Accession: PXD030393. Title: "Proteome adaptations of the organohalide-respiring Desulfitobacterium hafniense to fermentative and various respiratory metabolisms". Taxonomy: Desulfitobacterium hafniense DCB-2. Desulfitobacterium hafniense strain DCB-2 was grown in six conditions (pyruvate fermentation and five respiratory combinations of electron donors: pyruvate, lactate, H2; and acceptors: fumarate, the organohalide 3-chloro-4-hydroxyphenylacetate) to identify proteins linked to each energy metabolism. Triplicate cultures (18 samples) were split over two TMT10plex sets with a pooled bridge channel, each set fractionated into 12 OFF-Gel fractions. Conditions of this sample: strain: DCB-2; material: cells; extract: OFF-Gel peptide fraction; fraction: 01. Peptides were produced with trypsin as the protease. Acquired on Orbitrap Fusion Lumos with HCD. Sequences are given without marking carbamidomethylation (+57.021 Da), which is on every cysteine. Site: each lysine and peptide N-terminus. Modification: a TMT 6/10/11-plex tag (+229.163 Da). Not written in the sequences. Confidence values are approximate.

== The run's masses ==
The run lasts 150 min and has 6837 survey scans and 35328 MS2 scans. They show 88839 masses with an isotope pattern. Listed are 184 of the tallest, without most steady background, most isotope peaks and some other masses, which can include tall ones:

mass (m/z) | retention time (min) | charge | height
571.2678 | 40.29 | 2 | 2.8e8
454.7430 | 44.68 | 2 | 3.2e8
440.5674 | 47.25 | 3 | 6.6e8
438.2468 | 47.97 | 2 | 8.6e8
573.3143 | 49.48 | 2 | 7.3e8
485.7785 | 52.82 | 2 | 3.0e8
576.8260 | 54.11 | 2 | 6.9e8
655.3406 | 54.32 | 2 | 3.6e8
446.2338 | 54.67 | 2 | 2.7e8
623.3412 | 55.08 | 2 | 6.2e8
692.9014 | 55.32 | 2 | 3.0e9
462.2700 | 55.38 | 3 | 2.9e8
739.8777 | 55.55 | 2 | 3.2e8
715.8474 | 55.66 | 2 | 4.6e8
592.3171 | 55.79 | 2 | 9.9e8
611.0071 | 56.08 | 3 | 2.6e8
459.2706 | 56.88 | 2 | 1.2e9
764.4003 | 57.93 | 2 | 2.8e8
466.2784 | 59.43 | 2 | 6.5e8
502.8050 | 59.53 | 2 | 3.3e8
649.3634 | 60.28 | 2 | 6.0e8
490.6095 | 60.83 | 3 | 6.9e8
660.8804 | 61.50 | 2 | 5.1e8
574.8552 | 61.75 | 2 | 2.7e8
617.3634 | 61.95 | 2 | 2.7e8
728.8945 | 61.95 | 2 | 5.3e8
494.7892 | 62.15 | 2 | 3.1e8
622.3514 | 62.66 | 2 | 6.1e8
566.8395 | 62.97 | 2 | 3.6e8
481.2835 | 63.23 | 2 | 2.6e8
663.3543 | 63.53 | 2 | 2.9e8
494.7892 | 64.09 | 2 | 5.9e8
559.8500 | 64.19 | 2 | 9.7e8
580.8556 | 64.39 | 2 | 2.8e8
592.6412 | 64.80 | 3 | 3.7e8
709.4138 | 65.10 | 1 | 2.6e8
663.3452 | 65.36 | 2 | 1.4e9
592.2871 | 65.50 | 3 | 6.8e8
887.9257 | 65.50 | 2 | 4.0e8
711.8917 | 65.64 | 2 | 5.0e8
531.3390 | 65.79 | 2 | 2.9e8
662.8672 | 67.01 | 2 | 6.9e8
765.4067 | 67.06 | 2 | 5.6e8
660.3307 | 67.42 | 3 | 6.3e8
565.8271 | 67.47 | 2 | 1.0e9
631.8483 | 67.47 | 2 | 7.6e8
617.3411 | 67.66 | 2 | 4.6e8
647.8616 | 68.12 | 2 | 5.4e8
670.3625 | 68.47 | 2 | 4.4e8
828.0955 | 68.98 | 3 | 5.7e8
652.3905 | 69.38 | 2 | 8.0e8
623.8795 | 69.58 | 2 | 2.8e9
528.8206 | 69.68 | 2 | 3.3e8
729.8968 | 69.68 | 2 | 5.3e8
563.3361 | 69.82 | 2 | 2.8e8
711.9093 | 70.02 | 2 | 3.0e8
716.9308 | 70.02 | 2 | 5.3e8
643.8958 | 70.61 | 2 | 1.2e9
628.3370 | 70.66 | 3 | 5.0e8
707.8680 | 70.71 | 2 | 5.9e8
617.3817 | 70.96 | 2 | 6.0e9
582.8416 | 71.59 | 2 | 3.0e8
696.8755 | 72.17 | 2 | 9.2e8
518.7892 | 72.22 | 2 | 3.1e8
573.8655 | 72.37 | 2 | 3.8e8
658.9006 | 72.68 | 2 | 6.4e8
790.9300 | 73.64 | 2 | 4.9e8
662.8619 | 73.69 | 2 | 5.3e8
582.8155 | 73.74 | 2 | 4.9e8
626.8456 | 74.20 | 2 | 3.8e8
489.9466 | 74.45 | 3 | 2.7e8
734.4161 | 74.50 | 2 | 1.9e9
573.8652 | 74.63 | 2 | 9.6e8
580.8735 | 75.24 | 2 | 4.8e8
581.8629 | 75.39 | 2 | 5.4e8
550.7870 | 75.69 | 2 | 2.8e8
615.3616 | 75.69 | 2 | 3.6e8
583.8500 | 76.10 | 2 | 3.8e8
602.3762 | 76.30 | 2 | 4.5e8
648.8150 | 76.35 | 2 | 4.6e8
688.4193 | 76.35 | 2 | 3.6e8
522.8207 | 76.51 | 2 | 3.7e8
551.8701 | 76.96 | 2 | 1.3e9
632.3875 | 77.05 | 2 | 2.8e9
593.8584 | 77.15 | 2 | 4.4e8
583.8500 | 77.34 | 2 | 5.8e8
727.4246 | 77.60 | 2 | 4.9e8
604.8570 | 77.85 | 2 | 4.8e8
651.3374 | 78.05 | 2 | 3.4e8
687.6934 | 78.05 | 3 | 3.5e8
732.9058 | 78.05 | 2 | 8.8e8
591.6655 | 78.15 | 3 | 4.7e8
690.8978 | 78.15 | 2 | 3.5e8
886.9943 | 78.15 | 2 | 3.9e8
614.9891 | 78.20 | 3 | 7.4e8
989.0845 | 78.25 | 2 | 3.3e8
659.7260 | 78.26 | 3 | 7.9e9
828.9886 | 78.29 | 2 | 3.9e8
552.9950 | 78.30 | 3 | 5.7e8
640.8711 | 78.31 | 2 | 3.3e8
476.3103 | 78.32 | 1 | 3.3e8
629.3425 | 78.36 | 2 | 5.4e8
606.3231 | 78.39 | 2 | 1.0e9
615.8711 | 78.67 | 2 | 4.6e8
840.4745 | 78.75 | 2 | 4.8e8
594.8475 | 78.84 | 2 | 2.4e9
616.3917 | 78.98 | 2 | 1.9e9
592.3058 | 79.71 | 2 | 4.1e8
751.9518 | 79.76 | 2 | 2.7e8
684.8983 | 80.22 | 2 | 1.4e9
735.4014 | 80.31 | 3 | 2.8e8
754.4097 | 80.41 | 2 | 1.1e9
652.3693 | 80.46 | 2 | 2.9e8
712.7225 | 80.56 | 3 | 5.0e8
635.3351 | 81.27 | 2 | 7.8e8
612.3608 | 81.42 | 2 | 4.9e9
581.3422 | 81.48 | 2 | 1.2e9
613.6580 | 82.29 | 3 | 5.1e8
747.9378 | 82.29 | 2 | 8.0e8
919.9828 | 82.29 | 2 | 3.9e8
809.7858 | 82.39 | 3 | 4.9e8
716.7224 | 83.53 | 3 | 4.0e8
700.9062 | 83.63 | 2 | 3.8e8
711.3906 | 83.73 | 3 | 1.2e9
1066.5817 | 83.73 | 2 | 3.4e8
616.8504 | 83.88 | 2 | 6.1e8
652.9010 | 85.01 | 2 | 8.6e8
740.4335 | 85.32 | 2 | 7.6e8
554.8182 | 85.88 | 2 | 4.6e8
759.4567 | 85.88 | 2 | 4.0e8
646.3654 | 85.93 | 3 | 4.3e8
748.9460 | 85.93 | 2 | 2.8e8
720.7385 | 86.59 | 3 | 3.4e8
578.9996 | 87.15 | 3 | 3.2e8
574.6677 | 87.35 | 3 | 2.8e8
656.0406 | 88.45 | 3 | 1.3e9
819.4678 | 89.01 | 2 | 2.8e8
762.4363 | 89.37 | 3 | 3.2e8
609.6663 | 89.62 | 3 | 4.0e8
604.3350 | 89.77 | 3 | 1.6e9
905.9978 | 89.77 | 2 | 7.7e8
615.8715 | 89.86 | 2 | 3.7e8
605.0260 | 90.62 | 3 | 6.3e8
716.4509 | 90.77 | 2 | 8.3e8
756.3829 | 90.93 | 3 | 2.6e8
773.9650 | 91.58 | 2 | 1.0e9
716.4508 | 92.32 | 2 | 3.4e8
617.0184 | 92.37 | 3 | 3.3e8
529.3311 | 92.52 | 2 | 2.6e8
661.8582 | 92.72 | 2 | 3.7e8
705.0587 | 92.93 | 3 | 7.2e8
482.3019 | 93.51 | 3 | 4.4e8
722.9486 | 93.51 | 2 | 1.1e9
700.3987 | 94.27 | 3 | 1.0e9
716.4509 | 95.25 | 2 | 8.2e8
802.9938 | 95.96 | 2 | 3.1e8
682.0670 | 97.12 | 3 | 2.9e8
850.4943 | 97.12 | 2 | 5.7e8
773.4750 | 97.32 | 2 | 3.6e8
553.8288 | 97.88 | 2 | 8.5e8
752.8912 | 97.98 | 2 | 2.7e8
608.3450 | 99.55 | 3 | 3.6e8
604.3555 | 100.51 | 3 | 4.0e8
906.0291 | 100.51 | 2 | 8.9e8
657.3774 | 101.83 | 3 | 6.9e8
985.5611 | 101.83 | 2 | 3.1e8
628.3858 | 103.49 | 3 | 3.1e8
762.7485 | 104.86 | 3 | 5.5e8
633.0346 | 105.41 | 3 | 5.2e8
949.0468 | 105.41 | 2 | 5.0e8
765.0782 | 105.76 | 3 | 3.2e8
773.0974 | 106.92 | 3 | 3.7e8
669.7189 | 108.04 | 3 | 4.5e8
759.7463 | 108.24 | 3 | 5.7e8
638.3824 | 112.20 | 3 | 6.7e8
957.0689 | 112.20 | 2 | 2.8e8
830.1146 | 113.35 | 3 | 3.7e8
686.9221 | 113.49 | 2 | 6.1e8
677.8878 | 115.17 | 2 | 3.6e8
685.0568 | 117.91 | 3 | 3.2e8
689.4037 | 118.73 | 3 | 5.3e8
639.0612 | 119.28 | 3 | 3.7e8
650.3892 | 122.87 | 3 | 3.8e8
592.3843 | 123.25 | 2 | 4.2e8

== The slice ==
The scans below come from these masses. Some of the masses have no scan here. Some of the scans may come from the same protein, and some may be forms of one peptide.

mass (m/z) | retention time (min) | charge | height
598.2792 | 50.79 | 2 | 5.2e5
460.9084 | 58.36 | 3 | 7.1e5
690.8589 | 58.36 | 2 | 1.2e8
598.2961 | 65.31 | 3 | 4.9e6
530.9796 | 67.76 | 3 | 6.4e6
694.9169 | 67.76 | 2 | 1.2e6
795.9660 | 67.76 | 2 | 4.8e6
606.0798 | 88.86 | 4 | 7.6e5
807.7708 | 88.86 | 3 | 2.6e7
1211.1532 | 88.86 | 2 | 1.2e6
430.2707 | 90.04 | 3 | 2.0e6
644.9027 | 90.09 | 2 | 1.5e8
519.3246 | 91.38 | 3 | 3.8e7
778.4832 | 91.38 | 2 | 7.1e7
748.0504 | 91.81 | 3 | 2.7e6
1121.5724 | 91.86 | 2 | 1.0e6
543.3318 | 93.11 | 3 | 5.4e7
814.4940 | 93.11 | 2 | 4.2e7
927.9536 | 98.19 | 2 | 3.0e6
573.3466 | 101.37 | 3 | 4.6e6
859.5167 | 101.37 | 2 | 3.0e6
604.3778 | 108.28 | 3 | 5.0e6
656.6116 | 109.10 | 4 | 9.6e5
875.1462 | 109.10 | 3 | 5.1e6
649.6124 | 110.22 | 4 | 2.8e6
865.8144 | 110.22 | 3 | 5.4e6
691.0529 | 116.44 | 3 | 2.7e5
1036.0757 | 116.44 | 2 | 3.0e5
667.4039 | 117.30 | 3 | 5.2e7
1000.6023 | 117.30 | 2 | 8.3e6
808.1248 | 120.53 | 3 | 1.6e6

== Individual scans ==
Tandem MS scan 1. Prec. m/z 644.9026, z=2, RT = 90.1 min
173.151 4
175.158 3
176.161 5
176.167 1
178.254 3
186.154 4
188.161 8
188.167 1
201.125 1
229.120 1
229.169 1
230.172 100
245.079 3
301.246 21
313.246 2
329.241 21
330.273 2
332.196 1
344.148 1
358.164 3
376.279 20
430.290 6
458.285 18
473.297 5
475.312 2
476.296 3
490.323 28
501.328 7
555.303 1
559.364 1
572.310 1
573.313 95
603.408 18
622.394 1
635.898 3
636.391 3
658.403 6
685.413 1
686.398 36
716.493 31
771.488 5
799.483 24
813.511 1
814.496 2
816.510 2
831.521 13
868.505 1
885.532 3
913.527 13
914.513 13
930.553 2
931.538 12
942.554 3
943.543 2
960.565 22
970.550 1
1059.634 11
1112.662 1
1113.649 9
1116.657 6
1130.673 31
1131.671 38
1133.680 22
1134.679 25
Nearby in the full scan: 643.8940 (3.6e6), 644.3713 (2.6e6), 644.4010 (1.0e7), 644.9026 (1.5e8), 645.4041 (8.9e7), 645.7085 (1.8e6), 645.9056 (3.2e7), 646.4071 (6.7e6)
Sequence: VEDLLNK
Confidence in the match: confident
Annotation: 201.125 (internal-DL-CO), 229.120 (internal-DL), 230.172 (tag ion), 245.079 (internal-ED), 301.246 (a1), 329.241 (b1), 358.164 (internal-EDL), 376.279 (y1), 430.290 (a2), 458.285 (b2), 473.297 (y2-NH3), 490.323 (y2), 555.303 (b3-H2O), 573.313 (b3), 603.408 (y3), 635.898 (precursor-H2O²⁺), 636.391 (precursor-NH3²⁺), 658.403 (a4), 686.398 (b4), 716.493 (y4), 771.488 (a5), 799.483 (b5), 813.511 (y5-H2O), 814.496 (y5-NH3), 831.521 (y5), 885.532 (a6), 913.527 (b6), 942.554 (y6-H2O), 943.543 (y6-NH3), 960.565 (y6)

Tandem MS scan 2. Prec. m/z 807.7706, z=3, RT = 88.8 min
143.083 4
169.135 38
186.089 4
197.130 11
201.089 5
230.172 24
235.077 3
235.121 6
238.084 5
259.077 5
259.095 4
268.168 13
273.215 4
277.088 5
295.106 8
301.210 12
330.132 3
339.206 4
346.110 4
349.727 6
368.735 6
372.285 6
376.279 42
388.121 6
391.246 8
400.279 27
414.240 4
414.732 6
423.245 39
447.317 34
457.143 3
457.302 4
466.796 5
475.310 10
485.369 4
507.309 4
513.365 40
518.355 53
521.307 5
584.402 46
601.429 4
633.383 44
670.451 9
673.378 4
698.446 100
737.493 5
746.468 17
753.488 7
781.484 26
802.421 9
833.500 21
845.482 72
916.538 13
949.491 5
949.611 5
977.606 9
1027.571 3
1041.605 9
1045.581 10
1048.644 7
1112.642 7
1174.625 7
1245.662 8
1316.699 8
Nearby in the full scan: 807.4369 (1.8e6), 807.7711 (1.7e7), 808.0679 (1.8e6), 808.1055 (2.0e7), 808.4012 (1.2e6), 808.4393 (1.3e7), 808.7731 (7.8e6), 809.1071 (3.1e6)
Sequence: AVLANM(+15.99)PVAAEEM(+15.99)SLDAAK
Confidence in the match: confident
Annotation: 143.083 (internal-AA), 169.135 (internal-PV-CO), 186.089 (internal-AN), 197.130 (internal-PV), 201.089 (internal-AE), 230.172 (tag ion), 235.077 (internal-M(+15.99)S), 259.077 (internal-EM(+15.99)-H2O), 259.095 (internal-EE), 268.168 (internal-PVA), 273.215 (a1), 277.088 (internal-EM(+15.99)), 301.210 (b1), 330.132 (internal-AEE), 339.206 (internal-PVAA), 372.285 (a2), 376.279 (y1), 400.279 (b2), 447.317 (y2), 485.369 (a3), 513.365 (b3), 518.355 (y3), 584.402 (b4), 633.383 (y4), 670.451 (a5), 698.446 (b5), 746.468 (y5), 781.484 (b6-CH4SO), 833.500 (y6), 845.482 (b6), 916.538 (y7-CH4SO), 977.606 (b8-CH4SO), 1041.605 (b8), 1045.581 (y8-CH4SO), 1048.644 (b9-CH4SO), 1112.642 (b9), 1174.625 (y9-CH4SO), 1245.662 (y10-CH4SO), 1316.699 (y11-CH4SO)

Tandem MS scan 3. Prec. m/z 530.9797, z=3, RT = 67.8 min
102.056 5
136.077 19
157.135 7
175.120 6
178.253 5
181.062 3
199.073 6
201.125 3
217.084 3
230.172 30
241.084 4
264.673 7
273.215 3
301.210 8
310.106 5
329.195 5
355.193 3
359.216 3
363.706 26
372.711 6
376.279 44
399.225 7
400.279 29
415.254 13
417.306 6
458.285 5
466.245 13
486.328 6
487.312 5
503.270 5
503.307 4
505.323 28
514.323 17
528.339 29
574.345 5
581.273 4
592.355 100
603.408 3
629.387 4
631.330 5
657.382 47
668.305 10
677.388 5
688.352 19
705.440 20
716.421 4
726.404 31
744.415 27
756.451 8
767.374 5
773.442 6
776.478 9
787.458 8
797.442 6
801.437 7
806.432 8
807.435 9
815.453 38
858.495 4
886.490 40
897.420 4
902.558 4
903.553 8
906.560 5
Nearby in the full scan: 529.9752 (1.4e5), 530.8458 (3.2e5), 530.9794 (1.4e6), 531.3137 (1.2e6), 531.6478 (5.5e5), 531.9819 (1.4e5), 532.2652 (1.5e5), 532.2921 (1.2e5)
Sequence: AVQESAAISEK
Confidence in the match: confident
Annotation: 102.056 (Imm-E), 199.073 (internal-ES-H2O), 201.125 (internal-IS), 217.084 (internal-ES), 230.172 (tag ion), 273.215 (a1), 301.210 (b1), 376.279 (y1), 400.279 (b2), 415.254 (y6-H2O²⁺), 487.312 (y2-H2O), 505.323 (y2), 528.339 (b3), 574.345 (y3-H2O), 592.355 (y3), 629.387 (a4), 657.382 (b4), 705.440 (y4), 716.421 (a5), 726.404 (b5-H2O), 744.415 (b5), 776.478 (y5), 787.458 (a6), 797.442 (b6-H2O), 815.453 (b6), 858.495 (a7), 886.490 (b7)

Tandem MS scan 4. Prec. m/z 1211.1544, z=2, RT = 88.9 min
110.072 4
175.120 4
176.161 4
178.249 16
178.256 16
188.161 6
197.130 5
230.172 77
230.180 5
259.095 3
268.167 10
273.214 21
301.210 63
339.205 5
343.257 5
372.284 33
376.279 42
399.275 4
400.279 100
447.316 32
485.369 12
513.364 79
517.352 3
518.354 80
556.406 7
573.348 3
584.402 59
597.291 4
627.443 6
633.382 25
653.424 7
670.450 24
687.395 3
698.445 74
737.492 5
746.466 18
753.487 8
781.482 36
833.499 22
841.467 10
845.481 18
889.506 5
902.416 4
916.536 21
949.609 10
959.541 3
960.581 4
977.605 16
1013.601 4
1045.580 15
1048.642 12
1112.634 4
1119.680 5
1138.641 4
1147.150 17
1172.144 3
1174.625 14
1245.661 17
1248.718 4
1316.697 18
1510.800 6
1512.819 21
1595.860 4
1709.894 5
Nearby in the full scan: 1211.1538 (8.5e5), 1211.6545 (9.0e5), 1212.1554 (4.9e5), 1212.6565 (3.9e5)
The same neutral mass as scan 2, in a different charge state and at about the same time. Shared peaks include that scan's b6, b9, y1, y2, y3, y4, y5 and y6.
Sequence: AVLANM(+15.99)PVAAEEM(+15.99)SLDAAK
Confidence in the match: confident
Annotation: 197.130 (internal-PV), 230.172 (tag ion), 259.095 (internal-EE), 268.167 (internal-PVA), 273.214 (a1), 301.210 (b1), 339.205 (internal-PVAA), 372.284 (a2), 376.279 (y1), 400.279 (b2), 447.316 (y2), 485.369 (a3), 513.364 (b3), 518.354 (y3), 556.406 (a4), 584.402 (b4), 597.291 (internal-PVAAEE), 633.382 (y4), 670.450 (a5), 698.445 (b5), 746.466 (y5), 781.482 (b6-CH4SO), 833.499 (y6), 845.481 (b6), 916.536 (y7-CH4SO), 977.605 (b8-CH4SO), 1045.580 (y8-CH4SO), 1048.642 (b9-CH4SO), 1112.634 (b9), 1119.680 (b10-CH4SO), 1174.625 (y9-CH4SO), 1245.661 (y10-CH4SO), 1248.718 (b11-CH4SO), 1316.697 (y11-CH4SO), 1512.819 (y13-CH4SO)

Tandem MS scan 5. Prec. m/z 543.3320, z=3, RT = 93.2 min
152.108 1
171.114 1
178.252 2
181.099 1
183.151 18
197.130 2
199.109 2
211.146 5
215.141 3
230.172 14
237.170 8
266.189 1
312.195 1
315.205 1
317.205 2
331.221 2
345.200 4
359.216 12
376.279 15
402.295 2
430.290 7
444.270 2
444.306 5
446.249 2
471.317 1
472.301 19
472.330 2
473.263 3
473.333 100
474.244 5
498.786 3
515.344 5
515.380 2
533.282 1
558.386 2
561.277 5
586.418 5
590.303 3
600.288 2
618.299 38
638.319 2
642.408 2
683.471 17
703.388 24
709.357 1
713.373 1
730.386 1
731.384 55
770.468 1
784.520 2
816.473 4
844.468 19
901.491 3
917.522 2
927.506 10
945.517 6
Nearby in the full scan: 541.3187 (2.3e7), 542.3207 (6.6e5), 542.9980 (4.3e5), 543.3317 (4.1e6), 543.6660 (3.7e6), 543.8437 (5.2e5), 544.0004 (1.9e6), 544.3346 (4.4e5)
Sequence: DESGLLTPLPK
Confidence in the match: confident
Annotation: 171.114 (internal-GL), 181.099 (internal-TP-H2O), 183.151 (internal-PL-CO), 197.130 (internal-LT-H2O), 199.109 (internal-TP), 211.146 (internal-PL), 215.141 (internal-LT), 230.172 (tag ion), 237.170 (y2²⁺), 312.195 (internal-LTP), 317.205 (a1), 345.200 (b1), 376.279 (y1), 446.249 (a2), 473.333 (y2), 474.244 (b2), 533.282 (a3), 561.277 (b3), 586.418 (y3), 590.303 (a4), 600.288 (b4-H2O), 618.299 (b4), 683.471 (y4), 703.388 (a5), 713.373 (b5-H2O), 731.384 (b5), 784.520 (y5), 816.473 (a6), 844.468 (b6), 917.522 (a7), 927.506 (b7-H2O), 945.517 (b7)

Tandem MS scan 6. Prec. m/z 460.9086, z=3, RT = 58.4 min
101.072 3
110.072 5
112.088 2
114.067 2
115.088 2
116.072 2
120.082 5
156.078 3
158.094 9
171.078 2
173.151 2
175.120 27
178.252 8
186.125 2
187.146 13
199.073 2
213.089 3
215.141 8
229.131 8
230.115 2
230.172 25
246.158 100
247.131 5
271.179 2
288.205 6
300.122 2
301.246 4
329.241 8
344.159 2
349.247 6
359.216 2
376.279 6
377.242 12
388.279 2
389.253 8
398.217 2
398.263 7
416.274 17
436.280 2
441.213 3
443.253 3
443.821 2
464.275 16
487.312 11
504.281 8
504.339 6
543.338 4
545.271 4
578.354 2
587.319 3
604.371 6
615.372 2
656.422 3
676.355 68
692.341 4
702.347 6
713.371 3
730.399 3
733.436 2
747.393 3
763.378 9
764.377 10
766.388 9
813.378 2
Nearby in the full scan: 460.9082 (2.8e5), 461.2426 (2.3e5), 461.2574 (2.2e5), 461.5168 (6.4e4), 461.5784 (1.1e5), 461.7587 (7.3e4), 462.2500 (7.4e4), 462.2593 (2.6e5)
Sequence: VSAQDM(+15.99)DTLR
Confidence in the match: confident
Annotation: 101.072 (Imm-Q), 112.088 (Imm-R-NH3), 158.094 (y1-NH3), 175.120 (y1), 186.125 (y3-H2O²⁺), 230.172 (tag ion), 271.179 (y2-NH3), 288.205 (y2), 301.246 (a1), 329.241 (b1), 388.279 (a2), 389.253 (y3), 398.263 (b2-H2O), 416.274 (b2), 487.312 (b3), 504.281 (y4), 587.319 (y5-CH4SO), 615.372 (b4), 702.347 (y6-CH4SO), 713.371 (b5-NH3), 730.399 (b5)

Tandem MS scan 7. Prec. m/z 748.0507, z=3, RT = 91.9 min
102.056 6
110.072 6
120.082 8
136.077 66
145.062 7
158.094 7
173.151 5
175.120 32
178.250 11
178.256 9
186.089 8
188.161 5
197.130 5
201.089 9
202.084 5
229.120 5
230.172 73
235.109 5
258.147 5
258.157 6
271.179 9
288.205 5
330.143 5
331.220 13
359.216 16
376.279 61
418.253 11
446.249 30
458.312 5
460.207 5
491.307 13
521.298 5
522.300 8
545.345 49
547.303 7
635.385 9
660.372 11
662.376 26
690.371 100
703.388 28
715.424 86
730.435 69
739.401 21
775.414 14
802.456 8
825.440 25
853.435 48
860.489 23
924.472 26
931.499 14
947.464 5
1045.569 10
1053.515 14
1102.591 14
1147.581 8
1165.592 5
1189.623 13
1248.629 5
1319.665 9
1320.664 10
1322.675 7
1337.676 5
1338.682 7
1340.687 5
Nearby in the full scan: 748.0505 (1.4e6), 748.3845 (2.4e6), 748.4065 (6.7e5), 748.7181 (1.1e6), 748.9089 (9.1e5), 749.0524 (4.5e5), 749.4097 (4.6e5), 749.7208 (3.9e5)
Sequence: ESPFYAESGGQISDSGLIR
Confidence in the match: confident
Annotation: 102.056 (Imm-E), 120.082 (Imm-F), 136.077 (Imm-Y), 145.062 (internal-SG), 158.094 (y1-NH3), 175.120 (y1), 186.089 (internal-GQ), 201.089 (internal-AE), 202.084 (internal-SGG), 230.172 (tag ion), 235.109 (internal-YA), 258.147 (internal-SGL), 271.179 (y2-NH3), 288.205 (y2), 330.143 (internal-SGGQ), 331.220 (a1), 359.216 (b1), 418.253 (a2), 446.249 (b2), 458.312 (y4), 545.345 (y5), 660.372 (y6), 662.376 (a4), 690.371 (b4), 825.440 (a5), 853.435 (b5), 860.489 (y8), 924.472 (b6), 1045.569 (y10), 1053.515 (b7), 1102.591 (y11), 1189.623 (y12)

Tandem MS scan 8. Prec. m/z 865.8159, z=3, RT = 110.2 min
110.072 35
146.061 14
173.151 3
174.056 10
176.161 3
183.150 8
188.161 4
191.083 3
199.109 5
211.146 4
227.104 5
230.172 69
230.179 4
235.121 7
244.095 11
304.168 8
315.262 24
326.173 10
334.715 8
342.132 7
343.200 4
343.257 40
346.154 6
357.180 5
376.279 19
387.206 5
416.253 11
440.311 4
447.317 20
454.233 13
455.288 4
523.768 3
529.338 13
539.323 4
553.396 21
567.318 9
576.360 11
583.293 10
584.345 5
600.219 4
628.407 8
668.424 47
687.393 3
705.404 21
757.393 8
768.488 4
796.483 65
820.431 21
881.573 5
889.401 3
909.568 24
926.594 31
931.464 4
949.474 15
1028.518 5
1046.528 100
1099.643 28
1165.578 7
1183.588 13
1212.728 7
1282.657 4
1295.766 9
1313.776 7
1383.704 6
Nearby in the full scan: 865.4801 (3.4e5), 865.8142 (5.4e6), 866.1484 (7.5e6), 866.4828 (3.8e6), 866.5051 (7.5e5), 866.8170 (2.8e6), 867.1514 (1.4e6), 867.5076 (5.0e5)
Sequence: LPIDQLW(+3.99)ITVHPEDEEAK
Confidence in the match: fairly confident
Annotation: 110.072 (Imm-H), 183.150 (internal-PI-CO), 199.109 (internal-PE-CO), 211.146 (internal-PI), 227.104 (internal-PE), 230.172 (tag ion), 235.121 (internal-HP), 244.095 (internal-DQ), 304.168 (internal-LW(+3.99)), 315.262 (a1), 326.173 (internal-PID), 342.132 (internal-PED), 343.257 (b1), 357.180 (internal-IDQ), 376.279 (y1), 440.311 (b2), 447.317 (y2), 454.233 (internal-PIDQ), 523.768 (y7²⁺), 553.396 (b3), 567.318 (internal-PIDQL), 576.360 (y3), 583.293 (y8-H2O²⁺), 600.219 (internal-PEDEE), 668.424 (b4), 687.393 (y4-H2O), 705.404 (y4), 757.393 (internal-PIDQLW(+3.99)), 768.488 (a5), 796.483 (b5), 820.431 (y5), 881.573 (a6), 909.568 (b6), 931.464 (y6-H2O), 949.474 (y6), 1028.518 (y7-H2O), 1046.528 (y7), 1099.643 (b7), 1165.578 (y8-H2O), 1183.588 (y8), 1212.728 (b8), 1282.657 (y9), 1295.766 (b9-H2O), 1313.776 (b9), 1383.704 (y10)

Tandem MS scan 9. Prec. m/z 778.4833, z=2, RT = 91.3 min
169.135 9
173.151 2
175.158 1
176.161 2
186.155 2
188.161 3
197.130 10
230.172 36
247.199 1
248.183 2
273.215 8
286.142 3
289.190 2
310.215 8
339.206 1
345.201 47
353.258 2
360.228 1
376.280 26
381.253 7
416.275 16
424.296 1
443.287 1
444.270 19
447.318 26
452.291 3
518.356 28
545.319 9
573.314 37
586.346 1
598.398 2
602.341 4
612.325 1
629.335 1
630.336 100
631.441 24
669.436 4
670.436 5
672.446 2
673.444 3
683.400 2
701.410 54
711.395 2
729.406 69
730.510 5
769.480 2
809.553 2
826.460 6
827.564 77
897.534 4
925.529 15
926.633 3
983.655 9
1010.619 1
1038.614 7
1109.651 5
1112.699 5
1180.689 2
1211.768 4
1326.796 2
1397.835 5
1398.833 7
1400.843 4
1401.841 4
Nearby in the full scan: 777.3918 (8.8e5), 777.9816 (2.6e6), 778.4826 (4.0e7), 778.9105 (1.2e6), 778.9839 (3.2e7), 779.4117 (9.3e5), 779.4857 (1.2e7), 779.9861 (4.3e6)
Sequence: DVEGVPVLAAK
Confidence in the match: confident
Annotation: 169.135 (internal-VP-CO), 197.130 (internal-VP), 230.172 (tag ion), 286.142 (internal-VEG), 310.215 (internal-PVL), 345.201 (b1), 376.280 (y1), 381.253 (internal-PVLA), 416.275 (a2), 444.270 (b2), 447.318 (y2), 452.291 (internal-PVLAA), 518.356 (y3), 545.319 (a3), 573.314 (b3), 602.341 (a4), 612.325 (b4-H2O), 630.336 (b4), 631.441 (y4), 701.410 (a5), 711.395 (b5-H2O), 729.406 (b5), 730.510 (y5), 769.480 (precursor-H2O²⁺), 826.460 (b6), 827.564 (y6), 897.534 (a7), 925.529 (b7), 926.633 (y7), 983.655 (y8), 1010.619 (a8), 1038.614 (b8), 1109.651 (b9), 1112.699 (y9), 1180.689 (b10), 1211.768 (y10)

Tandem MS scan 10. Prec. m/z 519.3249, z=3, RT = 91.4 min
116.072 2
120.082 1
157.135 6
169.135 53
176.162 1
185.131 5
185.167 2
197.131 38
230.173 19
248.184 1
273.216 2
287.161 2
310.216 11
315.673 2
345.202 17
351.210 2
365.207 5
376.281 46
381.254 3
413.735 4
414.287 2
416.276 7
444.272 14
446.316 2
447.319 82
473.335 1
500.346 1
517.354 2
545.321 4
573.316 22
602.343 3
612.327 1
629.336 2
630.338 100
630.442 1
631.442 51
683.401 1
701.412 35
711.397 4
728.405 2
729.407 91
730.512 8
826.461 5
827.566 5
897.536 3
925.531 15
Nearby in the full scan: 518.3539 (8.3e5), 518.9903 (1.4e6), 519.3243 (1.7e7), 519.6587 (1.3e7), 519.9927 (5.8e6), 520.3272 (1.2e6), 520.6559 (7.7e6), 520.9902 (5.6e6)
Same neutral mass as scan 9, in a different charge state and at about the same time. Recurring here: scan 9's b5, b6, b7, y1, y2, y4, y5 and y6.
Sequence: DVEGVPVLAAK
Confidence in the match: confident
Annotation: 157.135 (internal-LA-CO), 169.135 (internal-VP-CO), 185.131 (internal-LA), 197.131 (internal-VP), 230.173 (tag ion), 310.216 (internal-PVL), 345.202 (b1), 376.281 (y1), 381.254 (internal-PVLA), 414.287 (y6²⁺), 416.276 (a2), 444.272 (b2), 447.319 (y2), 500.346 (y3-H2O), 545.321 (a3), 573.316 (b3), 602.343 (a4), 612.327 (b4-H2O), 630.338 (b4), 631.442 (y4), 701.412 (a5), 711.397 (b5-H2O), 729.407 (b5), 730.512 (y5), 826.461 (b6), 827.566 (y6), 897.536 (a7), 925.531 (b7)

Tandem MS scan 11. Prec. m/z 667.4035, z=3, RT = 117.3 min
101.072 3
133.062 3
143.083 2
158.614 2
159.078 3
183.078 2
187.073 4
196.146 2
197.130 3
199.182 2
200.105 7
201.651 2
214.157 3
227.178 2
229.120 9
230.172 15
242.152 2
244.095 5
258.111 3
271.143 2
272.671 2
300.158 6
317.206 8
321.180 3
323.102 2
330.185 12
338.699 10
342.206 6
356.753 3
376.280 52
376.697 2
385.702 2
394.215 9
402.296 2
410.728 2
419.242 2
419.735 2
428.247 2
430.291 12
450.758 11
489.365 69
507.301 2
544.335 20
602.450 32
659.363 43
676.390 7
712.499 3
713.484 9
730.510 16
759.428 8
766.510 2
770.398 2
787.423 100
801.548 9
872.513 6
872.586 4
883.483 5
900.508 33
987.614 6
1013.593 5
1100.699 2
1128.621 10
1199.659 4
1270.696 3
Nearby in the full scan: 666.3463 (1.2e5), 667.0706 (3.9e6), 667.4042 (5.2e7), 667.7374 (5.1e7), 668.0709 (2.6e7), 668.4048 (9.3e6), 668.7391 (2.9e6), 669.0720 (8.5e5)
Sequence: SLNDQILDAAQLLK
Confidence in the match: confident
Annotation: 101.072 (Imm-Q), 143.083 (internal-AA), 159.078 (internal-DA-CO), 187.073 (internal-DA), 199.182 (internal-IL-CO), 200.105 (internal-AQ), 214.157 (internal-QI-CO), 227.178 (internal-IL), 229.120 (internal-LD), 230.172 (tag ion), 242.152 (internal-QI), 244.095 (internal-DQ), 258.111 (internal-DAA), 271.143 (internal-AAQ), 300.158 (internal-LDA), 317.206 (b1), 342.206 (internal-ILD), 376.280 (y1), 402.296 (a2), 430.291 (b2), 489.365 (y2), 544.335 (b3), 602.450 (y3), 659.363 (b4), 712.499 (y4-H2O), 713.484 (y4-NH3), 730.510 (y4), 759.428 (a5), 770.398 (b5-NH3), 787.423 (b5), 801.548 (y5), 872.513 (a6), 872.586 (y6), 883.483 (b6-NH3), 900.508 (b6), 987.614 (y7), 1013.593 (b7), 1100.699 (y8), 1128.621 (b8), 1199.659 (b9), 1270.696 (b10)

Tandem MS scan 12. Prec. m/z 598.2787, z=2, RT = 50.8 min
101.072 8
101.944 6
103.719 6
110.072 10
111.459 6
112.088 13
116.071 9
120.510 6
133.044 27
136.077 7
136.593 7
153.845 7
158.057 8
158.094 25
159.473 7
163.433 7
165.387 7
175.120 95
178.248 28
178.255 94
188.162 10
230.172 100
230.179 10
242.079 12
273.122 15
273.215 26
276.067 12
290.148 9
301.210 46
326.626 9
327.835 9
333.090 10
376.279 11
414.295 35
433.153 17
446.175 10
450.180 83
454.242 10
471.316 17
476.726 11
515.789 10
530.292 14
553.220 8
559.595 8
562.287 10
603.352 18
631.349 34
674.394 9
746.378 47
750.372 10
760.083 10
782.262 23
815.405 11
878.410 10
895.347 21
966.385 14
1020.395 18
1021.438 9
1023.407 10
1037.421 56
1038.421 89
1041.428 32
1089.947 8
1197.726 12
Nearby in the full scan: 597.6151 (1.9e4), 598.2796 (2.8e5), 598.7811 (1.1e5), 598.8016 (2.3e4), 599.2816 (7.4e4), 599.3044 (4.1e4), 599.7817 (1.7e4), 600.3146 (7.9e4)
Sequence: ALGCDCDR
Confidence in the match: confident
Annotation: 112.088 (Imm-R-NH3), 133.044 (Imm-C(cam)), 158.094 (y1-NH3), 175.120 (y1), 230.172 (tag ion), 273.122 (y2-NH3), 273.215 (a1), 290.148 (y2), 301.210 (b1), 333.090 (internal-GCD), 414.295 (b2), 433.153 (y3-NH3), 446.175 (internal-LGCD), 450.180 (y3), 471.316 (b3), 603.352 (a4), 631.349 (b4), 746.378 (b5), 782.262 (y6), 895.347 (y7), 1021.438 (b7)

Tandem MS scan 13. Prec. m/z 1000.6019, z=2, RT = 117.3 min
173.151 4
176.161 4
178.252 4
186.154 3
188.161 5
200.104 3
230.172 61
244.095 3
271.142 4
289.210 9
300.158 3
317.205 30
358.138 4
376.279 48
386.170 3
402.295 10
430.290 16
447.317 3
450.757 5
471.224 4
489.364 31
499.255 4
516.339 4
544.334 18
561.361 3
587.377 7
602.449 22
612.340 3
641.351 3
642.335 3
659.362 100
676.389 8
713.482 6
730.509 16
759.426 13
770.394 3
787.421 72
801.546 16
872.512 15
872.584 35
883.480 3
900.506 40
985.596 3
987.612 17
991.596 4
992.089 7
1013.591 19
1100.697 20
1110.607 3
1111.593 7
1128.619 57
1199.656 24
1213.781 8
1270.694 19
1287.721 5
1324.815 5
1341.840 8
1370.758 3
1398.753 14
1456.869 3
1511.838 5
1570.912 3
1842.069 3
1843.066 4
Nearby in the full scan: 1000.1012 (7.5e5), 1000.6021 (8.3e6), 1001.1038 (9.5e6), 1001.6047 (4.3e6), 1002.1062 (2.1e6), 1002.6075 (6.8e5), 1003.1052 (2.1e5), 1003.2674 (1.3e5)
The same neutral mass as scan 11, at another charge and at about the same time. Shared peaks include scan 11's y1, y2, y3, y4, y5, y6, y7 and y8.
Sequence: SLNDQILDAAQLLK
Confidence in the match: confident
Annotation: 200.104 (internal-AQ), 230.172 (tag ion), 244.095 (internal-DQ), 271.142 (internal-AAQ), 289.210 (a1), 300.158 (internal-LDA), 317.205 (b1), 358.138 (internal-NDQ), 376.279 (y1), 386.170 (internal-DAAQ), 402.295 (a2), 430.290 (b2), 471.224 (internal-LNDQ), 489.364 (y2), 516.339 (a3), 544.334 (b3), 602.449 (y3), 641.351 (b4-H2O), 642.335 (b4-NH3), 659.362 (b4), 713.482 (y4-NH3), 730.509 (y4), 759.426 (a5), 770.394 (b5-NH3), 787.421 (b5), 801.546 (y5), 872.512 (a6), 872.584 (y6), 883.480 (b6-NH3), 900.506 (b6), 985.596 (a7), 987.612 (y7), 991.596 (precursor-H2O²⁺), 992.089 (precursor-NH3²⁺), 1013.591 (b7), 1100.697 (y8), 1110.607 (b8-H2O), 1111.593 (b8-NH3), 1128.619 (b8), 1199.656 (b9), 1213.781 (y9), 1270.694 (b10), 1324.815 (y10-NH3), 1341.840 (y10), 1370.758 (a11), 1398.753 (b11), 1456.869 (y11), 1511.838 (b12), 1570.912 (y12)

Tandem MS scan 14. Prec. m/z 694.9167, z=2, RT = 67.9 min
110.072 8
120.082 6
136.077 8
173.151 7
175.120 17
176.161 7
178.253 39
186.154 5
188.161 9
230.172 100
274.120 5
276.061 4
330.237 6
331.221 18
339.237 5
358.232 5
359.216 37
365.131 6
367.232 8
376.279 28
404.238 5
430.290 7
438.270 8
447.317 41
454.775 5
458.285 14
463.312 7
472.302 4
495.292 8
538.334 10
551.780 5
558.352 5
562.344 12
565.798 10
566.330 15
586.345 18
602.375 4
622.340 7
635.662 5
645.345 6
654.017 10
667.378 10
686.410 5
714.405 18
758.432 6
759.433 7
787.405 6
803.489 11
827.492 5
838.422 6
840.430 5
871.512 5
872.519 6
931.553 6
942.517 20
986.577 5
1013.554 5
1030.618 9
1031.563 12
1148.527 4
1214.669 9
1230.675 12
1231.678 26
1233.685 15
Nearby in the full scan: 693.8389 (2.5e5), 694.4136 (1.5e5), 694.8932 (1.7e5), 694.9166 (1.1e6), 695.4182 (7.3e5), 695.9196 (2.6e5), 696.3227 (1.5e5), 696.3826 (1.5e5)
Sequence: EVQQLN(+0.98)AK
Confidence in the match: confident
Annotation: 230.172 (tag ion), 331.221 (a1), 359.216 (b1), 376.279 (y1), 430.290 (a2), 447.317 (y2), 458.285 (b2), 558.352 (a3), 562.344 (y3), 586.345 (b3), 686.410 (precursor-NH3²⁺), 714.405 (b4), 803.489 (y5), 827.492 (b5), 931.553 (y6), 942.517 (b6), 1013.554 (b7), 1030.618 (y7)

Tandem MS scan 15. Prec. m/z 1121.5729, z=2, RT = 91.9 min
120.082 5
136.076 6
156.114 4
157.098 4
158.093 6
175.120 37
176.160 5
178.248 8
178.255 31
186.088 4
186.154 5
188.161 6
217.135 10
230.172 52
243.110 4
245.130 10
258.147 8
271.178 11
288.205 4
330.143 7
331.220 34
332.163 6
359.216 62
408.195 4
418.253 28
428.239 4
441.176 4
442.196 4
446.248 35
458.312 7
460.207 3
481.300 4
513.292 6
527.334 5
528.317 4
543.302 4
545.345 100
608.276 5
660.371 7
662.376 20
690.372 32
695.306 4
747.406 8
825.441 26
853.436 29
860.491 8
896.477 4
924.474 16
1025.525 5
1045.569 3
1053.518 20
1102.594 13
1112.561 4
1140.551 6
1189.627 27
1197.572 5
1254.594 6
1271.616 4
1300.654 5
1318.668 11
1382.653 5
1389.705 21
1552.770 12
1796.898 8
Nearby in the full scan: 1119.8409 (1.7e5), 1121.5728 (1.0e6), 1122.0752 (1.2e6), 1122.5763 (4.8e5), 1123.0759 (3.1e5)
The same neutral mass as scan 7, in a different charge state and at about the same time. Recurring here: that scan's y2, y4, y5, y6, y8, y10, y11 and y12.
Sequence: ESPFYAESGGQISDSGLIR
Confidence in the match: confident
Annotation: 120.082 (Imm-F), 136.076 (Imm-Y), 158.093 (y1-NH3), 175.120 (y1), 186.088 (internal-GQ), 217.135 (internal-PF-CO), 230.172 (tag ion), 243.110 (internal-GGQ), 245.130 (internal-PF), 258.147 (internal-SGL), 271.178 (y2-NH3), 288.205 (y2), 330.143 (internal-SGGQ), 331.220 (a1), 332.163 (internal-SPF), 359.216 (b1), 408.195 (internal-PFY), 418.253 (a2), 428.239 (b2-H2O), 446.248 (b2), 458.312 (y4), 527.334 (y5-H2O), 528.317 (y5-NH3), 543.302 (b3), 545.345 (y5), 608.276 (internal-PFYAE), 660.371 (y6), 662.376 (a4), 690.372 (b4), 695.306 (internal-PFYAES), 747.406 (y7), 825.441 (a5), 853.436 (b5), 860.491 (y8), 896.477 (a6), 924.474 (b6), 1025.525 (a7), 1045.569 (y10), 1053.518 (b7), 1102.594 (y11), 1112.561 (precursor-H2O²⁺), 1140.551 (b8), 1189.627 (y12), 1197.572 (b9), 1254.594 (b10), 1300.654 (y13-H2O), 1318.668 (y13), 1382.653 (b11), 1389.705 (y14), 1552.770 (y15), 1796.898 (y17)

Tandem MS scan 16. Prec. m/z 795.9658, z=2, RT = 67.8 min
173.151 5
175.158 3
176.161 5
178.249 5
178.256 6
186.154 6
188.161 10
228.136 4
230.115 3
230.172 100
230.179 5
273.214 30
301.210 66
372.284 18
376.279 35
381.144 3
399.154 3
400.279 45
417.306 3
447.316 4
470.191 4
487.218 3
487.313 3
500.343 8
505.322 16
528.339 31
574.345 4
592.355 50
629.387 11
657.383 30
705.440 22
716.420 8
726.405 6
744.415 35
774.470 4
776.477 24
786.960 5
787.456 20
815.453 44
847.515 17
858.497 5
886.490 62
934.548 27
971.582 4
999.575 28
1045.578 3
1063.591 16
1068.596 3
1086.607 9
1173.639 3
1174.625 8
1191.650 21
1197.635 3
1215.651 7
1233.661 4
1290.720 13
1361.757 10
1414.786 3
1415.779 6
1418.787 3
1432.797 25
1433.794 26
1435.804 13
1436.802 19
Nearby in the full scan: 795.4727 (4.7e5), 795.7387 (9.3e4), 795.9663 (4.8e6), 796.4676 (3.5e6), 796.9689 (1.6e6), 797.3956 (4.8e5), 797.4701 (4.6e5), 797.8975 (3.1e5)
The same neutral mass as scan 3, at another charge and at about the same time. Recurring here: that scan's b5, b6, b7, y1, y2, y3, y4 and y5.
Sequence: AVQESAAISEK
Confidence in the match: confident
Annotation: 228.136 (internal-VQ), 230.115 (internal-SAA), 230.172 (tag ion), 273.214 (a1), 301.210 (b1), 372.284 (a2), 376.279 (y1), 400.279 (b2), 487.313 (y2-H2O), 500.343 (a3), 505.322 (y2), 528.339 (b3), 574.345 (y3-H2O), 592.355 (y3), 629.387 (a4), 657.383 (b4), 705.440 (y4), 716.420 (a5), 726.405 (b5-H2O), 744.415 (b5), 776.477 (y5), 786.960 (precursor-H2O²⁺), 787.456 (precursor-NH3²⁺), 815.453 (b6), 847.515 (y6), 858.497 (a7), 886.490 (b7), 934.548 (y7), 971.582 (a8), 999.575 (b8), 1045.578 (y8-H2O), 1063.591 (y8), 1068.596 (b9-H2O), 1086.607 (b9), 1173.639 (y9-H2O), 1174.625 (y9-NH3), 1191.650 (y9), 1197.635 (b10-H2O), 1215.651 (b10), 1290.720 (y10)

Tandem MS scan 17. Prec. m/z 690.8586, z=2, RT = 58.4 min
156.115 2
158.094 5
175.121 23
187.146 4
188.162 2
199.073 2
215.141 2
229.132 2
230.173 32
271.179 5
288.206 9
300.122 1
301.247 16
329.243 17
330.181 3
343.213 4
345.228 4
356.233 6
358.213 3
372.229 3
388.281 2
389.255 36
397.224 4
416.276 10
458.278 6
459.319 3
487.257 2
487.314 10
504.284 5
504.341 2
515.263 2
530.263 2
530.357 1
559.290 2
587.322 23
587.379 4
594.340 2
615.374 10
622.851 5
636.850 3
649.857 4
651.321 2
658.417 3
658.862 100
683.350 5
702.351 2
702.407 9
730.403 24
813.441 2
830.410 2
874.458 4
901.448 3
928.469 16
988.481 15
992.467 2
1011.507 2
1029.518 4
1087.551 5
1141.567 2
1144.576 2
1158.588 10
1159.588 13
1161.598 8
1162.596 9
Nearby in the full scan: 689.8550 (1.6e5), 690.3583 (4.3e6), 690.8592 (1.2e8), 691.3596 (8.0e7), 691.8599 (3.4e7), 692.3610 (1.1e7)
Same neutral mass as scan 6, at another charge and at about the same time. Recurring here: that scan's b2, b3, b4, b5, y1, y2, y3 and y4.
Sequence: VSAQDM(+15.99)DTLR
Confidence in the match: confident
Annotation: 158.094 (y1-NH3), 175.121 (y1), 230.173 (tag ion), 271.179 (y2-NH3), 288.206 (y2), 301.247 (a1), 329.243 (b1), 372.229 (y3-NH3), 388.281 (a2), 389.255 (y3), 416.276 (b2), 459.319 (a3), 487.257 (y4-NH3), 487.314 (b3), 504.284 (y4), 587.322 (y5-CH4SO), 587.379 (a4), 615.374 (b4), 651.321 (y5), 658.862 (precursor-CH4SO²⁺), 702.351 (y6-CH4SO), 702.407 (a5), 730.403 (b5), 813.441 (b6-CH4SO), 830.410 (y7-CH4SO), 901.448 (y8-CH4SO), 928.469 (b7-CH4SO), 988.481 (y9-CH4SO), 992.467 (b7), 1029.518 (b8-CH4SO)

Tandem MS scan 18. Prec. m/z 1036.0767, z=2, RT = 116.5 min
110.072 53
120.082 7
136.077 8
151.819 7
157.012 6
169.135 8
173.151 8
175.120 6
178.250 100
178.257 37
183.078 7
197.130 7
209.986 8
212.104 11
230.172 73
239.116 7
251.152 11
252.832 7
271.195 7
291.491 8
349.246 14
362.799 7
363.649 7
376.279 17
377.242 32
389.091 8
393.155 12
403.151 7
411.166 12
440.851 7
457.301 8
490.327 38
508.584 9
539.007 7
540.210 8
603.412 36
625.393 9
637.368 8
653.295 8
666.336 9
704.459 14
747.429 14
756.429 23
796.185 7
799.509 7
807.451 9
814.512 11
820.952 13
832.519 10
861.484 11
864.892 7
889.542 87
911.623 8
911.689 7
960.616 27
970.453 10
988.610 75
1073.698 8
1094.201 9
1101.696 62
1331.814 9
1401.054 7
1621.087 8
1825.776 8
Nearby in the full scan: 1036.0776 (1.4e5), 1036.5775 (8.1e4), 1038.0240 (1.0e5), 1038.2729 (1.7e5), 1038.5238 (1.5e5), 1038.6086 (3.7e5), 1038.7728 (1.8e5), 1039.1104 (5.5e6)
Sequence: FLLTQGVLHTGDEVEAL
Confidence in the match: confident
Annotation: 110.072 (Imm-H), 120.082 (Imm-F), 230.172 (tag ion), 239.116 (internal-HT), 251.152 (internal-LH), 349.246 (a1), 377.242 (b1), 403.151 (internal-TGDE), 411.166 (internal-HTGD), 490.327 (b2), 603.412 (b3), 704.459 (b4), 747.429 (b12-H2O²⁺), 756.429 (b12²⁺), 814.512 (b5-H2O), 820.952 (b13²⁺), 832.519 (b5), 861.484 (b14-H2O²⁺), 889.542 (b6), 960.616 (a7), 970.453 (y9), 988.610 (b7), 1073.698 (a8), 1101.696 (b8)

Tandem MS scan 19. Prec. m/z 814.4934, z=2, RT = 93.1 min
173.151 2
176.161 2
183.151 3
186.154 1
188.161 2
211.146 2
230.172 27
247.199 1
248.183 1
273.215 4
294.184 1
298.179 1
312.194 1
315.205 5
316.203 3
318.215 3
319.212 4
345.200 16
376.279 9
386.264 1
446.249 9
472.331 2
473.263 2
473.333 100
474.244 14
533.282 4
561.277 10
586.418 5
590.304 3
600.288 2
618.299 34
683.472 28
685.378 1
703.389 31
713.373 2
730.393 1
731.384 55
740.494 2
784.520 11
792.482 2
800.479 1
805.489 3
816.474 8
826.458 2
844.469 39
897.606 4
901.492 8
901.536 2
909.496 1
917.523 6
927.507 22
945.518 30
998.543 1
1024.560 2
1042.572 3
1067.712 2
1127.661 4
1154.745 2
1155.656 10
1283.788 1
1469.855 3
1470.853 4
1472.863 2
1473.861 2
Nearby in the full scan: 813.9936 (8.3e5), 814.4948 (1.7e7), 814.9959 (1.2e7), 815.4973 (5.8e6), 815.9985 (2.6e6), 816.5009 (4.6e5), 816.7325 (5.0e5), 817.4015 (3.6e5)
The same neutral mass as scan 5, at another charge and at about the same time. Shared peaks include that scan's b5, b6, b7, y1, y2, y3, y4 and y5.
Sequence: DESGLLTPLPK
Confidence in the match: confident
Annotation: 183.151 (internal-PL-CO), 211.146 (internal-PL), 230.172 (tag ion), 294.184 (internal-LTP-H2O), 312.194 (internal-LTP), 345.200 (b1), 376.279 (y1), 446.249 (a2), 473.333 (y2), 474.244 (b2), 533.282 (a3), 561.277 (b3), 586.418 (y3), 590.304 (a4), 600.288 (b4-H2O), 618.299 (b4), 683.472 (y4), 703.389 (a5), 713.373 (b5-H2O), 731.384 (b5), 784.520 (y5), 805.489 (precursor-H2O²⁺), 816.474 (a6), 826.458 (b6-H2O), 844.469 (b6), 897.606 (y6), 917.523 (a7), 927.507 (b7-H2O), 945.518 (b7), 1024.560 (b8-H2O), 1042.572 (b8), 1067.712 (y8), 1127.661 (a9), 1154.745 (y9), 1155.656 (b9), 1283.788 (y10)

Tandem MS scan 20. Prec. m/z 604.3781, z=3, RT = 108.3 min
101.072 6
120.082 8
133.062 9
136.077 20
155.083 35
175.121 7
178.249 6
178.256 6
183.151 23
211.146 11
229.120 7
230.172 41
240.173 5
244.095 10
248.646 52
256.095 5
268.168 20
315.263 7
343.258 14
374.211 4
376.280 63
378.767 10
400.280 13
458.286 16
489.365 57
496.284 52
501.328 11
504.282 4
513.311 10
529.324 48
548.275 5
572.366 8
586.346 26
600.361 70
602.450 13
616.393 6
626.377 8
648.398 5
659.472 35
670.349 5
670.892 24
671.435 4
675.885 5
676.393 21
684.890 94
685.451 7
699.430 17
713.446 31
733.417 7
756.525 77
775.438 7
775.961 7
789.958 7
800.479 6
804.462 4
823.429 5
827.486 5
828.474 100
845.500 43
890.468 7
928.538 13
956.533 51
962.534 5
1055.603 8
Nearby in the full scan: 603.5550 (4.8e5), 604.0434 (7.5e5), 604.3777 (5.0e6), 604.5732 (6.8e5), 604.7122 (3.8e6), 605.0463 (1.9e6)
Sequence: LGEALDQVPGIIK
Confidence in the match: confident
Annotation: 101.072 (Imm-Q), 155.083 (internal-PG), 229.120 (internal-LD), 230.172 (tag ion), 244.095 (internal-DQ), 268.168 (internal-PGI), 315.263 (a1), 343.258 (b1), 376.280 (y1), 378.767 (y5²⁺), 400.280 (b2), 489.365 (y2), 501.328 (a3), 529.324 (b3), 572.366 (a4), 600.361 (b4), 602.450 (y3), 659.472 (y4), 685.451 (a5), 713.446 (b5), 756.525 (y5), 800.479 (a6), 828.474 (b6), 928.538 (a7), 956.533 (b7), 1055.603 (b8)
Probably mixed in: LGEFM(+15.99)VDSALESLR, 3+, precursor 604.66. Ions: 175.121 (y1), 504.282 (y4), 676.393 (b4), 775.438 (y7), 823.429 (b5), 890.468 (y8)

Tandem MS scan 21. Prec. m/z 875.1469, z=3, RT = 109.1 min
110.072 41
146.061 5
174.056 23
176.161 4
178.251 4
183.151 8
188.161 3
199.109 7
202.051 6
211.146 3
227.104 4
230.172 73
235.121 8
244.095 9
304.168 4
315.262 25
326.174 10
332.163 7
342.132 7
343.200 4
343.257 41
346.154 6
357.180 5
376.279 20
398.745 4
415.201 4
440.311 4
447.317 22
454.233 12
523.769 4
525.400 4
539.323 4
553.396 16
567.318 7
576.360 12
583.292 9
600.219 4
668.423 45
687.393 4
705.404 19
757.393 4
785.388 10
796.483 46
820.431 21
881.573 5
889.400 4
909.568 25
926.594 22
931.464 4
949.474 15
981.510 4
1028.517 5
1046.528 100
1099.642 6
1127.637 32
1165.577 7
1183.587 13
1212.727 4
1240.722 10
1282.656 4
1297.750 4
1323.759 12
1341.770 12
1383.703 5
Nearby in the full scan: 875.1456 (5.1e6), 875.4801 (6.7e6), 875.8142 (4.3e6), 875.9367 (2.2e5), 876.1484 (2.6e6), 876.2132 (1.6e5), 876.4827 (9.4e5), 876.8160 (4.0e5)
Against scan 8, this peptide measures about 27.99 Da heavier. Recurring here: scan 8's y4, y5, y6, y7, y7²⁺, y8, y9 and y10. Moved by the same mass: scan 8's b7 to 1127.637, b8 to 1240.722, b9 to 1341.770.
Sequence: LPIDQLW(+31.99)ITVHPEDEEAK
Confidence in the match: fairly confident
Annotation: 110.072 (Imm-H), 183.151 (internal-PI-CO), 199.109 (internal-PE-CO), 211.146 (internal-PI), 227.104 (internal-PE), 230.172 (tag ion), 235.121 (internal-HP), 244.095 (internal-DQ), 304.168 (internal-LW(+31.99)-CO), 315.262 (a1), 326.174 (internal-PID), 332.163 (internal-LW(+31.99)), 342.132 (internal-PED), 343.257 (b1), 357.180 (internal-IDQ), 376.279 (y1), 440.311 (b2), 447.317 (y2), 454.233 (internal-PIDQ), 523.769 (y7²⁺), 525.400 (a3), 553.396 (b3), 567.318 (internal-PIDQL), 576.360 (y3), 583.292 (y8-H2O²⁺), 600.219 (internal-PEDEE), 668.423 (b4), 687.393 (y4-H2O), 705.404 (y4), 785.388 (internal-PIDQLW(+31.99)), 796.483 (b5), 820.431 (y5), 881.573 (a6), 909.568 (b6), 931.464 (y6-H2O), 949.474 (y6), 1028.517 (y7-H2O), 1046.528 (y7), 1099.642 (a7), 1127.637 (b7), 1165.577 (y8-H2O), 1183.587 (y8), 1212.727 (a8), 1240.722 (b8), 1282.656 (y9), 1323.759 (b9-H2O), 1341.770 (b9), 1383.703 (y10)

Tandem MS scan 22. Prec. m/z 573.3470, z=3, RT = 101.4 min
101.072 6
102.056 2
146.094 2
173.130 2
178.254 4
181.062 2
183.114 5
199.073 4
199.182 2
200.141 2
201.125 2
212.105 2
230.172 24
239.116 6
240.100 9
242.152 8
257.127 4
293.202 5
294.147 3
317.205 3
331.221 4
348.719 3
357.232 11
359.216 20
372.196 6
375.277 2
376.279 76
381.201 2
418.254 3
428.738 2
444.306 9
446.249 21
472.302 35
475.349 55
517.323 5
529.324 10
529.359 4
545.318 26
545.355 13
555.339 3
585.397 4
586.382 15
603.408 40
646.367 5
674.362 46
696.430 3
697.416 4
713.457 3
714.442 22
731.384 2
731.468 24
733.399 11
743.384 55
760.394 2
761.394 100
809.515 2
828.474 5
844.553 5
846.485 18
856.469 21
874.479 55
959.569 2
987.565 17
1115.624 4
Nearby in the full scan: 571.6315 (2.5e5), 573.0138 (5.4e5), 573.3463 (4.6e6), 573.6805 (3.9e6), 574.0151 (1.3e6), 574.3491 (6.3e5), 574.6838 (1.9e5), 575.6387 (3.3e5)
Sequence: SEVESLLQQVK
Confidence in the match: confident
Annotation: 101.072 (Imm-Q), 102.056 (Imm-E), 173.130 (internal-SL-CO), 183.114 (internal-SL-H2O), 201.125 (internal-SL), 230.172 (tag ion), 242.152 (internal-LQ), 257.127 (internal-QQ), 317.205 (b1), 376.279 (y1), 418.254 (a2), 446.249 (b2), 475.349 (y2), 517.323 (a3), 545.318 (b3), 585.397 (y3-H2O), 586.382 (y3-NH3), 603.408 (y3), 646.367 (a4), 674.362 (b4), 713.457 (y4-H2O), 714.442 (y4-NH3), 731.468 (y4), 733.399 (a5), 743.384 (b5-H2O), 761.394 (b5), 844.553 (y5), 846.485 (a6), 856.469 (b6-H2O), 874.479 (b6), 959.569 (a7), 987.565 (b7), 1115.624 (b8)

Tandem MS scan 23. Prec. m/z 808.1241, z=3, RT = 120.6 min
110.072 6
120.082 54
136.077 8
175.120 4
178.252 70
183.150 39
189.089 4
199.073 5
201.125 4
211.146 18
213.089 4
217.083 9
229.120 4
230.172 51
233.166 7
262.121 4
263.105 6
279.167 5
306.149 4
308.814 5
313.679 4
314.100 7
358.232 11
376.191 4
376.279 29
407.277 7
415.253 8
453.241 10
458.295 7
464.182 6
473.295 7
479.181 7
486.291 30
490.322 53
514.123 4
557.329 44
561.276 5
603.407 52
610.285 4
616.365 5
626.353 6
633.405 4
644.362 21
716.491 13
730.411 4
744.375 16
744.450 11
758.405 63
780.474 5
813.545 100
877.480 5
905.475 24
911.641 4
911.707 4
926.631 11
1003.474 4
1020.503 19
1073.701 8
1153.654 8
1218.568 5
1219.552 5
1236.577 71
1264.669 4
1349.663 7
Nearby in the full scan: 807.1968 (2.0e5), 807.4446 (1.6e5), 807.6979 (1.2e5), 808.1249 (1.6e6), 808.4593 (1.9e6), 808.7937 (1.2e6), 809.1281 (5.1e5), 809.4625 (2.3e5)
Sequence: QGAASNFDTDLFLPIINK
Confidence in the match: confident
Annotation: 120.082 (Imm-F), 183.150 (internal-LP-CO), 189.089 (internal-DT-CO), 199.073 (internal-DT-H2O), 201.125 (internal-DL-CO), 211.146 (internal-LP), 217.083 (internal-DT), 229.120 (internal-DL), 230.172 (tag ion), 262.121 (internal-NF), 263.105 (internal-FD), 358.232 (b1), 376.191 (internal-DLF), 376.279 (y1), 407.277 (y5²⁺), 415.253 (b2), 458.295 (a3), 464.182 (internal-SNFD), 473.295 (y2-NH3), 479.181 (internal-FDTD), 486.291 (b3), 490.322 (y2), 557.329 (b4), 603.407 (y3), 616.365 (a5), 626.353 (b5-H2O), 644.362 (b5), 716.491 (y4), 730.411 (a6), 758.405 (b6), 813.545 (y5), 877.480 (a7), 905.475 (b7), 926.631 (y6), 1003.474 (b8-NH3), 1020.503 (b8), 1073.701 (y7), 1218.568 (b10-H2O), 1219.552 (b10-NH3), 1236.577 (b10), 1349.663 (b11)

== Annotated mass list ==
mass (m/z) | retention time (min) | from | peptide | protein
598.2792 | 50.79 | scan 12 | ALGCDCDR | alaS
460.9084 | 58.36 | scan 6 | VSAQDM(+15.99)DTLR | alaS
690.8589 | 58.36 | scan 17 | VSAQDM(+15.99)DTLR | alaS
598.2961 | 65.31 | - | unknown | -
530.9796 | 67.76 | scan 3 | AVQESAAISEK | alaS
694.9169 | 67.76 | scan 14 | EVQQLN(+0.98)AK | alaS
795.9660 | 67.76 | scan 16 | AVQESAAISEK | alaS
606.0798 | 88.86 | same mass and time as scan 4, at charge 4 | AVLANM(+15.99)PVAAEEM(+15.99)SLDAAK | alaS
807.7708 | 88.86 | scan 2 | AVLANM(+15.99)PVAAEEM(+15.99)SLDAAK | alaS
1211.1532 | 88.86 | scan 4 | AVLANM(+15.99)PVAAEEM(+15.99)SLDAAK | alaS
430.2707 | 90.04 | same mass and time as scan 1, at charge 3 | VEDLLNK | a variant or close relative of alaS
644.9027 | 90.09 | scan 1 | VEDLLNK | a variant or close relative of alaS
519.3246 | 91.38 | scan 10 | DVEGVPVLAAK | alaS
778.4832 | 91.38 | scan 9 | DVEGVPVLAAK | alaS
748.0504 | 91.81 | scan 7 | ESPFYAESGGQISDSGLIR | a variant or close relative of alaS
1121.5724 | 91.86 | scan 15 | ESPFYAESGGQISDSGLIR | a variant or close relative of alaS
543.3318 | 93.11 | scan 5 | DESGLLTPLPK | a variant or close relative of alaS
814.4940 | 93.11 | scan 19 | DESGLLTPLPK | a variant or close relative of alaS
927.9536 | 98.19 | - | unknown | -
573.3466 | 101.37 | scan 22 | SEVESLLQQVK | alaS
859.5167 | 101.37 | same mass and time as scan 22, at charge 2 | SEVESLLQQVK | alaS
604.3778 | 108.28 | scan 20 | LGEALDQVPGIIK | a variant or close relative of alaS
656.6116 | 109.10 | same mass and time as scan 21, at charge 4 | LPIDQLW(+31.99)ITVHPEDEEAK | alaS
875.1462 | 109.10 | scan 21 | LPIDQLW(+31.99)ITVHPEDEEAK | alaS
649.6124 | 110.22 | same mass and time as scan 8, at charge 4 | LPIDQLW(+3.99)ITVHPEDEEAK | alaS
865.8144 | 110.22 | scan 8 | LPIDQLW(+3.99)ITVHPEDEEAK | alaS
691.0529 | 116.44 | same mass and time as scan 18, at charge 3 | FLLTQGVLHTGDEVEAL | alaS
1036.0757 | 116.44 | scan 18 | FLLTQGVLHTGDEVEAL | alaS
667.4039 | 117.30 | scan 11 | SLNDQILDAAQLLK | alaS
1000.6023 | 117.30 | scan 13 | SLNDQILDAAQLLK | alaS
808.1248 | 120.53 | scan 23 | QGAASNFDTDLFLPIINK | alaS

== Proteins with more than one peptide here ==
- Scans 1, 2, 3, 4, 5, 6, 7, 8, 9, 10, 11, 12, 13, 14, 15, 16, 17, 18, 19, 20, 21, 22 and 23: 15 peptides of Alanine--tRNA ligase (alaS, Q24UT2) or of its close relatives.